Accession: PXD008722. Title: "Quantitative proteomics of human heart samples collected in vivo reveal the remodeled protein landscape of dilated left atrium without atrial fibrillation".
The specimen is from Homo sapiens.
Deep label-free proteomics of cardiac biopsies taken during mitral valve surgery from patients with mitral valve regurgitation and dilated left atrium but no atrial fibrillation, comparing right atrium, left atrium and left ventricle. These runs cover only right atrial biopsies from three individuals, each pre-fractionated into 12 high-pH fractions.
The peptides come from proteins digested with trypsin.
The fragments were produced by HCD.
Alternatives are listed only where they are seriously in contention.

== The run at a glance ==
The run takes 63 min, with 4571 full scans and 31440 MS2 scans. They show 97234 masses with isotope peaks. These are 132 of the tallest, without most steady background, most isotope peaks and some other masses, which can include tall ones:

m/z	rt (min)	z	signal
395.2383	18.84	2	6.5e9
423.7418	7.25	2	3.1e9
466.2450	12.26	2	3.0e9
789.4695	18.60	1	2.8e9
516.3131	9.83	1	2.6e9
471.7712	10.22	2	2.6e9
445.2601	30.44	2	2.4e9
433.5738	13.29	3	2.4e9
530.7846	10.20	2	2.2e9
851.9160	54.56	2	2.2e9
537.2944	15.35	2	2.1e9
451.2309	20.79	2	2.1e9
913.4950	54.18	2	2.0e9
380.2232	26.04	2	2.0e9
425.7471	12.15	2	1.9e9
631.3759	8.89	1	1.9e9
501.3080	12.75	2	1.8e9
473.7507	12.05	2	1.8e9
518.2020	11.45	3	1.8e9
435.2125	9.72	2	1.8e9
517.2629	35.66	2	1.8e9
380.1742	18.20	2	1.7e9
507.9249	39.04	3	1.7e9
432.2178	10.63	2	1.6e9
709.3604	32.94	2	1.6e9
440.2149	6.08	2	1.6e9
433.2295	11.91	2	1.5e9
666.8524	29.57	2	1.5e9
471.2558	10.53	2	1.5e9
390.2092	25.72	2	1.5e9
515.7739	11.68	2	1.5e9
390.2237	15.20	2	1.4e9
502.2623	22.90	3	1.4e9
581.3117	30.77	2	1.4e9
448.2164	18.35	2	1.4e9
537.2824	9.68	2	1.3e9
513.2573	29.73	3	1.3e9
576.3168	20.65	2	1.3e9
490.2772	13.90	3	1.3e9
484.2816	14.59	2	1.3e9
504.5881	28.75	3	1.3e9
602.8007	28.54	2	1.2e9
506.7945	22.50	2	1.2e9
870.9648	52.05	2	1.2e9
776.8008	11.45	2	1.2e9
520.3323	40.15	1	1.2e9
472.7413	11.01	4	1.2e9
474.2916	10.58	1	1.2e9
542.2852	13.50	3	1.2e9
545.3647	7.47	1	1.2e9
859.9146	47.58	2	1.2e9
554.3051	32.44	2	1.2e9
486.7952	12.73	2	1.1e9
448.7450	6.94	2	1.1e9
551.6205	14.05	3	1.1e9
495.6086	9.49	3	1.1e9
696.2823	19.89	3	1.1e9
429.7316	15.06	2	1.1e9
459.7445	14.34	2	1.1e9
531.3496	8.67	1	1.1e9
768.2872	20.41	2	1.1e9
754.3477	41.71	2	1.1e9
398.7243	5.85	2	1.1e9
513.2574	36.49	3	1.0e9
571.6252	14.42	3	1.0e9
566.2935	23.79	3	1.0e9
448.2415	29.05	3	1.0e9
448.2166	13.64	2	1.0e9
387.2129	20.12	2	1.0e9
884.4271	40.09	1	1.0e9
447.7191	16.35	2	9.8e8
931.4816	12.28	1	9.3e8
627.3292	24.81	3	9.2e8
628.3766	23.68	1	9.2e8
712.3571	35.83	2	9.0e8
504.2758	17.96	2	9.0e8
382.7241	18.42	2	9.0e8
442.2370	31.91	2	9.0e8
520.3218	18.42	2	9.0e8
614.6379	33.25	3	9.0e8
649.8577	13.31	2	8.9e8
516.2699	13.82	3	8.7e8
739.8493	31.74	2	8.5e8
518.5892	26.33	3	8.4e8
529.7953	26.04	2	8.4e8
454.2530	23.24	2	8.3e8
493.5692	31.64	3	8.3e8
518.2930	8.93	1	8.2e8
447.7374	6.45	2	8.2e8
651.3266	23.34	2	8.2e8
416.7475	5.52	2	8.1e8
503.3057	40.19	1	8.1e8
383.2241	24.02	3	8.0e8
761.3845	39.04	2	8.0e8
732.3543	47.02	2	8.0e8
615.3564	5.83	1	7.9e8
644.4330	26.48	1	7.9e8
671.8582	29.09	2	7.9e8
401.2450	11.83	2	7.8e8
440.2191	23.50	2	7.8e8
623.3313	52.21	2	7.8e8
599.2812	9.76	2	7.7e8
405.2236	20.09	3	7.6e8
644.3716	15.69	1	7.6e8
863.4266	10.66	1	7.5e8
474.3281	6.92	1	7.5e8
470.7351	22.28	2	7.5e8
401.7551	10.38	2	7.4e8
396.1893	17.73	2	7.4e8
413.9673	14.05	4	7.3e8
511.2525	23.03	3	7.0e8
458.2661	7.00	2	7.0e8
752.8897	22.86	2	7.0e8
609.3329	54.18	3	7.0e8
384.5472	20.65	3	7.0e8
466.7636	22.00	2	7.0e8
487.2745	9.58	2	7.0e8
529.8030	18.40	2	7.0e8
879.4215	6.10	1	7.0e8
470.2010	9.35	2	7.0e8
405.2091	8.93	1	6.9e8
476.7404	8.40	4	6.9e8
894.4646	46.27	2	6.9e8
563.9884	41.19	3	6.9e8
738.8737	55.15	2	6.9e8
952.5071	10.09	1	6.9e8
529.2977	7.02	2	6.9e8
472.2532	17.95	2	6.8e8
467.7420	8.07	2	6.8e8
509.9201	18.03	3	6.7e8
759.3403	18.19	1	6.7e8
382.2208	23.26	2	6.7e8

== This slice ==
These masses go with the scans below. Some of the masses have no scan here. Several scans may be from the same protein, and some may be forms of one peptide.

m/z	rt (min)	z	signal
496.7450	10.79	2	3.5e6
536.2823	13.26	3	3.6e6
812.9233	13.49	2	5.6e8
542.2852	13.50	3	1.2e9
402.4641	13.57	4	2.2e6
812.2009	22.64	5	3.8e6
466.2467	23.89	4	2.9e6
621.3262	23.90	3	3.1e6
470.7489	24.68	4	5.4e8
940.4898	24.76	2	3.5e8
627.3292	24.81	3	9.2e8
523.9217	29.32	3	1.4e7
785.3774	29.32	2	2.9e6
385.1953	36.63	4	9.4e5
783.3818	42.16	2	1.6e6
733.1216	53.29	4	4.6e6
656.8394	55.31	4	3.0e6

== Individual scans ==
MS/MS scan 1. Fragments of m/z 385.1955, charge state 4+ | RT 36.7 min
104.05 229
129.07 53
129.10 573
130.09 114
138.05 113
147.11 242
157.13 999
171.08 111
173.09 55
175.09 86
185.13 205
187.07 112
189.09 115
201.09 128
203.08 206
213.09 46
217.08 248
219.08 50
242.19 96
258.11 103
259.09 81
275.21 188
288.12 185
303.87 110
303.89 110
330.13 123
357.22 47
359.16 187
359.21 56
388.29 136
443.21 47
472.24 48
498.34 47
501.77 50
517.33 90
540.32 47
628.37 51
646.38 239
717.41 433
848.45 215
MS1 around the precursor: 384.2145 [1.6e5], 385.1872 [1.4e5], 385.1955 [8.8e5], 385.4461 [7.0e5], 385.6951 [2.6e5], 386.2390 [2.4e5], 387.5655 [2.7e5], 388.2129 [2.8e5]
Assignments: y1+ +K at 147.11, y2+ +K at 275.21, y3+ +L at 388.29, y4+ +E at 517.33, y5+ +E at 646.38, y6+ +A at 717.41, y6++ at 359.21, y7+ +M at 848.45, b2+ +AI at 185.13, b5+ +TDA at 472.24, y1-H2O+ at 129.10, y1-NH3+ at 130.09, y5-H2O+ at 628.37, a2+ at 157.13, int AE-CO at 173.09, int MA-CO at 175.09, int DA at 187.07, int TD-CO at 189.09, int AE at 201.09, int MA at 203.08, int TD at 217.08, int AM[+15.9949] at 219.08, int LK at 242.19, int DAA at 258.11, int EE at 259.09, int TDA at 288.12, int AEE at 330.13, int TDAA at 359.16, int AEEL at 443.21, immonium M at 104.05
ID: AITDAAM[+15.9949]MAEELKK (0.95)

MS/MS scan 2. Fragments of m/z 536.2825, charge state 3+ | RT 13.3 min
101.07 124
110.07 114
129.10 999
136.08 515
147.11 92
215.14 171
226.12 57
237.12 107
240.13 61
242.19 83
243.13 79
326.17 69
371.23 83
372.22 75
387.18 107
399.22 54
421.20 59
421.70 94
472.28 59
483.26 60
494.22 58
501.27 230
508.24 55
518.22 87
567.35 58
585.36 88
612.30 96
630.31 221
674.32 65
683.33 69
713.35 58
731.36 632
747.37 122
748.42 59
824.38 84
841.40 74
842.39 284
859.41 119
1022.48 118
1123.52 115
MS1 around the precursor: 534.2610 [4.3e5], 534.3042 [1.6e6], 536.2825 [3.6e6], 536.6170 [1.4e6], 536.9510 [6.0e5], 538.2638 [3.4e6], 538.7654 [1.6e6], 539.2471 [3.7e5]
Assignments: y1+ +K at 147.11, y3+ +D[-18.0106]K at 372.22, y4+ +E at 501.27, y5+ +E at 630.31, y6+ +T at 731.36, y7+ +Q at 859.41, y8+ +Y at 1022.48, y9+ +T at 1123.52, y11++ +EL at 683.33, y12++ +K at 747.37, b2+ +IK at 242.19, b3+ +E at 371.23, b5+ +LT at 585.36, b6+ +Y at 748.42, y1-H2O+ at 129.10, y4-H2O+ at 483.26, y5-H2O+ at 612.30, y6-H2O+ at 713.35, y7-H2O+ at 841.40, y7-NH3+ at 842.39, y7-H2O++ at 421.20, y7-NH3++ at 421.70, y11-H2O++ at 674.32, b5-H2O+ at 567.35, int LT at 215.14, int D[-18.0106]K at 226.12, int EL at 243.13, int KELT at 472.28, int TYQT at 494.22, immonium Q at 101.07, immonium Y at 136.08
ID: IKELTYQTEED[-18.0106]KK (0.90)

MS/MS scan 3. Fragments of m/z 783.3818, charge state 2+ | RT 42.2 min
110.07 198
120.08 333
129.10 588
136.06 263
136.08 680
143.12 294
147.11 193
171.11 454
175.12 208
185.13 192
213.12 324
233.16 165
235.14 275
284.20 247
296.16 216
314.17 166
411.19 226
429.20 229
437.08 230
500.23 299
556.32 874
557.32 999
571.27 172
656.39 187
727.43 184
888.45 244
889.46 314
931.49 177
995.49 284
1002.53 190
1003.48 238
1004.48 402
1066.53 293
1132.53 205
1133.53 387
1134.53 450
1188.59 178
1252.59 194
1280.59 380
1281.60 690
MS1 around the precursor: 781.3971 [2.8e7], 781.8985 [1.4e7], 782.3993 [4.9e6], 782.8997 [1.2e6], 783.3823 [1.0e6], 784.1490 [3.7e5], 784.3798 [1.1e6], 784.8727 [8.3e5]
Assignments: y1+ +K at 147.11, y8+ at 995.49, y9+ +A at 1066.53, y11+ +DA at 1252.59, b2+ +[+27.9949]-AI at 213.12, b3+ +T at 314.17, b4+ +D at 429.20, b5+ +A at 500.23, b6+ +A at 571.27, y1-H2O+ at 129.10, y8-CH4SO+ at 931.49, y9-CH4SO+ at 1002.53, y11-CH4SO+ at 1188.59, b3-H2O+ at 296.16, b4-H2O+ at 411.19, a2+ at 185.13
ID: [+27.9949]-AITDAAMM[+15.9949]AEELKK (0.25); alternatively [+27.9949]-AITDAAM[+15.9949]MAEELKK (0.10)
Positional isomers that this scan does not fully resolve.

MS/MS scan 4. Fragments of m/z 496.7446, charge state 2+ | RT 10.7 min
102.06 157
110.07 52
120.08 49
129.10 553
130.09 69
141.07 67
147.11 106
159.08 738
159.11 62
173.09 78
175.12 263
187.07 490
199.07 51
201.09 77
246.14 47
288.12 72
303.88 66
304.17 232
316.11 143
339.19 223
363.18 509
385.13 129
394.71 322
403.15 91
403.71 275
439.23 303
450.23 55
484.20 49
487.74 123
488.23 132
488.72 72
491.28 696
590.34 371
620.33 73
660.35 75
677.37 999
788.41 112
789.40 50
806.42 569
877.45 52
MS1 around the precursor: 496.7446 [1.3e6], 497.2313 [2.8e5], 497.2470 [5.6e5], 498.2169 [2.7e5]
Assignments: y1+ +R at 175.12, y3+ +GM at 363.18, y4+ +K at 491.28, y4++ at 246.14, y5+ +V at 590.34, y6+ +S at 677.37, y6++ at 339.19, y7+ +E at 806.42, y7++ at 403.71, y8+ +A at 877.45, y8++ at 439.23, b2+ +N[+0.9840]A at 187.07, b3+ +E at 316.11, b4+ +S at 403.15, y6-NH3+ at 660.35, y7-H2O+ at 788.41, y7-NH3+ at 789.40, y7-H2O++ at 394.71, b4-H2O+ at 385.13, b5-H2O+ at 484.20, a2+ at 159.08, a3+ at 288.12, precursor-H2O++ at 487.74, precursor-NH3++ at 488.23, int AE-CO at 173.09, int AE at 201.09, immonium E at 102.06
ID: N[+0.9840]AESVKGMR (0.99)

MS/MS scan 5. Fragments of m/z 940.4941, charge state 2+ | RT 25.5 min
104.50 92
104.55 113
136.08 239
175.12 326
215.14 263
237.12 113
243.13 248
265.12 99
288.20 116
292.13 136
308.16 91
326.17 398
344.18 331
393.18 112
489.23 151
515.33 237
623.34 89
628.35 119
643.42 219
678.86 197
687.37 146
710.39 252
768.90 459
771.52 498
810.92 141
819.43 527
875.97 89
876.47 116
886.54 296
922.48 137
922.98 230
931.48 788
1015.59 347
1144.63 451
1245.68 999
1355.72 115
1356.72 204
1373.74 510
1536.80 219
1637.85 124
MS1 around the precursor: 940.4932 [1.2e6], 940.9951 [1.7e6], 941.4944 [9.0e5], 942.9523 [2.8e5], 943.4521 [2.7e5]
Assignments: y1+ +R at 175.12, y2+ +L at 288.20, y4+ +NL at 515.33, y5+ +K at 643.42, y6+ +K at 771.52, y7+ +D at 886.54, y8+ +E at 1015.59, y9+ +E at 1144.63, y10+ +T at 1245.68, y10++ at 623.34, y11+ +Q at 1373.74, y11++ at 687.37, y12+ +Y at 1536.80, y12++ at 768.90, y13+ +T at 1637.85, y13++ at 819.43, y14++ +L at 875.97, b2+ +EL at 243.13, b3+ +T at 344.18, y11-H2O+ at 1355.72, y11-NH3+ at 1356.72, y11-NH3++ at 678.86, y13-NH3++ at 810.92, b3-H2O+ at 326.17, b4-H2O+ at 489.23, a2+ at 215.14, precursor-H2O++ at 931.48, int TY-CO at 237.12, int TY at 265.12, int YQ at 292.13, int TYQ at 393.18, immonium Y at 136.08, y14++ M+1 at 876.47
ID: ELTYQTEEDKKNLLR (0.99)

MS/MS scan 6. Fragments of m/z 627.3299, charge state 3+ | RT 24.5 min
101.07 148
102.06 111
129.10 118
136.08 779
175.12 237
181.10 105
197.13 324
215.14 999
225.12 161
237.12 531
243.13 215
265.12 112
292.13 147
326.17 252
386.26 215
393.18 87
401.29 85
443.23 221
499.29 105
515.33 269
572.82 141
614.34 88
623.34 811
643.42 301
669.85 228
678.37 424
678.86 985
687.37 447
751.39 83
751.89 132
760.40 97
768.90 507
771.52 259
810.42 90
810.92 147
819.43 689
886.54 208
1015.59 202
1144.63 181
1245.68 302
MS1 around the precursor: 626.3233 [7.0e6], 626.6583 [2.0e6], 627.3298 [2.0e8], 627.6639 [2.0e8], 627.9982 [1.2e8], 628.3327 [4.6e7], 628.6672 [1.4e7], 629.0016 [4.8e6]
Same neutral mass as scan 5, at another charge. The peaks in common include scan 5's y7+, y8+, y9+, y10+, y10++, y11++, y12++ and y13++.
Assignments: y1+ +R at 175.12, y3+ +LL at 401.29, y4+ +N at 515.33, y5+ +K at 643.42, y6+ +K at 771.52, y6++ at 386.26, y7+ +D at 886.54, y8+ +E at 1015.59, y9+ +E at 1144.63, y9++ at 572.82, y10+ +T at 1245.68, y10++ at 623.34, y11++ +Q at 687.37, y12++ +Y at 768.90, y13++ +T at 819.43, b2+ +EL at 243.13, y8-H2O++ at 499.29, y10-H2O++ at 614.34, y11-H2O++ at 678.37, y11-NH3++ at 678.86, y13-H2O++ at 810.42, y13-NH3++ at 810.92, b2-H2O+ at 225.12, b3-H2O+ at 326.17, a1+ at 102.06, a2+ at 215.14, int TY-CO at 237.12, int TY at 265.12, int YQ at 292.13, int TYQ at 393.18, immonium Q at 101.07, immonium Y at 136.08
ID: ELTYQTEEDKKNLLR (0.99)

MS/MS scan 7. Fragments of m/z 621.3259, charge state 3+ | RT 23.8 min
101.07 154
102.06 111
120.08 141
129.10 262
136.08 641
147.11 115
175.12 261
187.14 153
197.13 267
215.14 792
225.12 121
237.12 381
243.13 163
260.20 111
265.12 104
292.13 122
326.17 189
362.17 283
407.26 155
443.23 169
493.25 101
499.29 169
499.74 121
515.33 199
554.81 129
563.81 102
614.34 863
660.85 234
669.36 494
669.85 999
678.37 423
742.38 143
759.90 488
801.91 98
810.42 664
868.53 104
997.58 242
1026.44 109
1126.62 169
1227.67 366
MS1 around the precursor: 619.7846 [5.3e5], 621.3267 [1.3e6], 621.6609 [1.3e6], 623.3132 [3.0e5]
Relative to scan 6, the neutral mass is about 18.01 Da lighter. The peaks in common include scan 6's b2+, y1+ and y4+. Moved by the same mass, divided by the ion's charge: scan 6's y7+ to 868.53, y8+ to 997.58, y9+ to 1126.62, y9++ to 563.81, y10+ to 1227.67.
Assignments: y1+ +R at 175.12, y4+ +NLL at 515.33, y7+ +D[-18.0106]KK at 868.53, y8+ +E at 997.58, y8++ at 499.29, y9+ +E at 1126.62, y9++ at 563.81, y10+ +T at 1227.67, y10++ at 614.34, y11++ +Q at 678.37, y12++ +Y at 759.90, y13++ +T at 810.42, b2+ +EL at 243.13, y9-H2O++ at 554.81, y11-H2O++ at 669.36, y11-NH3++ at 669.85, y13-NH3++ at 801.91, b2-H2O+ at 225.12, b3-H2O+ at 326.17, a1+ at 102.06, a2+ at 215.14, int TY-CO at 237.12, int TY at 265.12, int YQ at 292.13, immonium Q at 101.07, immonium Y at 136.08
ID: ELTYQTEED[-18.0106]KKNLLR (0.85)

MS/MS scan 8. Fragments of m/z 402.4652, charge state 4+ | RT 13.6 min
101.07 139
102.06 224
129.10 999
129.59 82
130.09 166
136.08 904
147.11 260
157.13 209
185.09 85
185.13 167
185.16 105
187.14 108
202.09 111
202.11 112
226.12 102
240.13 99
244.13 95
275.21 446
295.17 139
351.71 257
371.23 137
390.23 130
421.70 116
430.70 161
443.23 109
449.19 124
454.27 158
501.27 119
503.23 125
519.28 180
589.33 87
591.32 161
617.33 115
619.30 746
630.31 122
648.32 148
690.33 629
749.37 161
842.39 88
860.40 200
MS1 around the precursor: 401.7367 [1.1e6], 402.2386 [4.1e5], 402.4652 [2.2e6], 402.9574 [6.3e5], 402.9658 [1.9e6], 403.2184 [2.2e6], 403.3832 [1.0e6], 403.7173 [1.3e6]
Assignments: y1+ +K at 147.11, y2+ +K at 275.21, y3+ +D at 390.23, y4+ +E at 519.28, y5+ +E at 648.32, y6+ +T at 749.37, b3+ +IKE at 371.23, y1-H2O+ at 129.10, y1-NH3+ at 130.09, y2-NH3++ at 129.59, y4-H2O+ at 501.27, y5-H2O+ at 630.31, y7-NH3+ at 860.40, y7-NH3++ at 430.70, int KELT[-18.0106] at 454.27, immonium Q at 101.07, immonium E at 102.06, immonium Y at 136.08
ID: IKELT[-18.0106]YQTEEDKK (0.80)

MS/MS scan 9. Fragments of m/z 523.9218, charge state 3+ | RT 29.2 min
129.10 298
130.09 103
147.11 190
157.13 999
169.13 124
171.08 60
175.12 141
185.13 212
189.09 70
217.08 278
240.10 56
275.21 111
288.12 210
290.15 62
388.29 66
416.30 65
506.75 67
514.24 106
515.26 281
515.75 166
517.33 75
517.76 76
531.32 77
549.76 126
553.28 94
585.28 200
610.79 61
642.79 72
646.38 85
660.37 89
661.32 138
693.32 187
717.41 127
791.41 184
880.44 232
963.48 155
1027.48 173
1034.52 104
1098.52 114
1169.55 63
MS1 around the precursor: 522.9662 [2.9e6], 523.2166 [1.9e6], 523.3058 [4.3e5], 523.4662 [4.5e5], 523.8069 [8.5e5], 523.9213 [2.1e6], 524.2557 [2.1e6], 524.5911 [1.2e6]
Compared with scan 1, this peptide measures about 31.99 Da heavier. The peaks in common include scan 1's b2+, y1+, y2+, y3+, y4+, y5+ and y6+. Moved by the same mass: that scan's y7+ to 880.44.
Assignments: y1+ +K at 147.11, y2+ +K at 275.21, y3+ +L at 388.29, y4+ +E at 517.33, y5+ +E at 646.38, y6+ +A at 717.41, y7+ +M[+31.9898] at 880.44, y8+ +M[+15.9949] at 1027.48, y8++ at 514.24, y9+ +A at 1098.52, y9++ at 549.76, y10+ +A at 1169.55, y10++ at 585.28, y11++ +D at 642.79, y12++ +T at 693.32, b2+ +AI at 185.13, y1-H2O+ at 129.10, y1-NH3+ at 130.09, y8-CH4SO+ at 963.48, y9-CH4SO+ at 1034.52, y9-CH4SO++ at 517.76, y10-CH4SO++ at 553.28, y11-CH4SO++ at 610.79, y12-CH4SO++ at 661.32, a2+ at 157.13, int TD-CO at 189.09, int TD at 217.08, int TDA at 288.12
ID: AITDAAM[+15.9949]M[+31.9898]AEELKK (0.90)

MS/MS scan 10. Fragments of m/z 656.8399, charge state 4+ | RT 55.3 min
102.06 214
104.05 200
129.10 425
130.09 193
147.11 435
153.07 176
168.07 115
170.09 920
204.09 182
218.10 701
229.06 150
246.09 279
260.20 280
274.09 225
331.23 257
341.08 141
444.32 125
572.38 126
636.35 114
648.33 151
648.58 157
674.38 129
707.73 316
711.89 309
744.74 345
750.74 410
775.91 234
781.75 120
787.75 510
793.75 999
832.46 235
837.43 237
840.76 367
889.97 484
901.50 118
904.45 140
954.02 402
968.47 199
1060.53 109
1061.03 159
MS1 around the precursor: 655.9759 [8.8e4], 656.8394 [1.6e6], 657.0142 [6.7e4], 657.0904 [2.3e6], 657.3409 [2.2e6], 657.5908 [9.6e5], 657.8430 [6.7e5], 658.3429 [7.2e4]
Assignments: y1+ +K at 147.11, y2+ +L at 260.20, y3+ +A at 331.23, y4+ +I at 444.32, y5+ +Q at 572.38, y8+ +EAE at 901.50, y12++ at 711.89, y13++ +Q at 775.91, y14++ +L at 832.46, y15++ +D at 889.97, y16++ +K at 954.02, y16+++ at 636.35, y18+++ +TI at 707.73, y19+++ +Q[+0.9840] at 750.74, y20+++ +E at 793.75, y21+++ +M at 837.43, b2+ +NM at 246.09, y1-H2O+ at 129.10, y1-NH3+ at 130.09, b2-NH3+ at 229.06, a2+ at 218.10, immonium E at 102.06, immonium M at 104.05
ID: NMEQ[+0.9840]TIKDLQHRLDEAEQIALK (0.80); alternatively NMEQTIKDLQHRLDEAEQIALK picked at isotope +1 (0.10)
Either deamidation, or the instrument picked a heavier isotope.

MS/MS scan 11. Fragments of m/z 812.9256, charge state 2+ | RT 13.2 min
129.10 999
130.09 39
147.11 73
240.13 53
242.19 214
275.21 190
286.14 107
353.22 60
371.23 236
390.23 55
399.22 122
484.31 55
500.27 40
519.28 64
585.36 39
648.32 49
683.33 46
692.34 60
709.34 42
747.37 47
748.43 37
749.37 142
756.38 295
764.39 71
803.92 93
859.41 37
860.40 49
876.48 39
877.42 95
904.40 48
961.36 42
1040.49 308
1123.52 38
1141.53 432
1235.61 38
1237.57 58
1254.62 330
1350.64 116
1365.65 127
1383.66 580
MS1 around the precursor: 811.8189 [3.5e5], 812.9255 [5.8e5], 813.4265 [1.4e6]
Relative to scan 2, this peptide measures about 18.01 Da heavier. Recurring here: scan 2's b2+, b3+, b5+ and y1+. Moved by the same mass: scan 2's y3+ to 390.23, y4+ to 519.28, y5+ to 648.32, y6+ to 749.37, y7+ to 877.42.
Assignments: y1+ +K at 147.11, y2+ +K at 275.21, y3+ +D at 390.23, y4+ +E at 519.28, y5+ +E at 648.32, y6+ +T at 749.37, y7+ +Q at 877.42, y8+ +Y at 1040.49, y9+ +T at 1141.53, y10+ +L at 1254.62, y11+ +E at 1383.66, y11++ at 692.34, y12++ +K at 756.38, b2+ +IK at 242.19, b3+ +E at 371.23, b4+ +L at 484.31, b5+ +T at 585.36, b7+ +YQ at 876.48, b10+ +TEE at 1235.61, b11+ +D at 1350.64, y1-H2O+ at 129.10, y1-NH3+ at 130.09, y7-H2O+ at 859.41, y7-NH3+ at 860.40, y9-H2O+ at 1123.52, y11-H2O+ at 1365.65, y11-H2O++ at 683.33, y12-H2O++ at 747.37, b3-H2O+ at 353.22, precursor-H2O++ at 803.92
ID: IKELTYQTEEDKK (0.99)

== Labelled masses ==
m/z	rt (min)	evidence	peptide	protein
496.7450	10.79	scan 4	N[+0.9840]AESVKGMR	MYH6 (or a close relative)
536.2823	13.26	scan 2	IKELTYQTEED[-18.0106]KK	MYH6
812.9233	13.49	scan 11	IKELTYQTEEDKK	MYH6
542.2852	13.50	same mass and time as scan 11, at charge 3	IKELTYQTEEDKK	MYH6
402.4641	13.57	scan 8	IKELT[-18.0106]YQTEEDKK (uncertain)	MYH6, if the peptide is right
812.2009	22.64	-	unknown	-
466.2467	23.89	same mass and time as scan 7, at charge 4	ELTYQTEED[-18.0106]KKNLLR	MYH6
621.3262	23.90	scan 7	ELTYQTEED[-18.0106]KKNLLR	MYH6
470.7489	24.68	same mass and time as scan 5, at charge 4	ELTYQTEEDKKNLLR	MYH6
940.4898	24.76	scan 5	ELTYQTEEDKKNLLR	MYH6
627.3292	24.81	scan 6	ELTYQTEEDKKNLLR	MYH6
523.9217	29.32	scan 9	AITDAAM[+15.9949]M[+31.9898]AEELKK	MYH6 (or a close relative)
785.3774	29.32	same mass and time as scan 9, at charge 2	AITDAAM[+15.9949]M[+31.9898]AEELKK	MYH6 (or a close relative)
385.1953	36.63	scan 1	AITDAAM[+15.9949]MAEELKK	MYH6 (or a close relative)
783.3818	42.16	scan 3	[+27.9949]-AITDAAMM[+15.9949]AEELKK (only a guess)	MYH6 (or a close relative), if the peptide is right
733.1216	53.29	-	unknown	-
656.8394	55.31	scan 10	NMEQ[+0.9840]TIKDLQHRLDEAEQIALK (uncertain)	MYH6 (or a close relative)

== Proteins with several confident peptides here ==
- Scans 1, 2, 4, 5, 6, 7, 9, 10 and 11: 5 peptides of Myosin-6 (MYH6, P13533). These scans cover residues 1760-1773, 1787-1808, 1835-1843 and 1849-1865 of its 1939 residues. 3 of the peptides could also come from a close relative. Scans 3 and 8 may belong here too.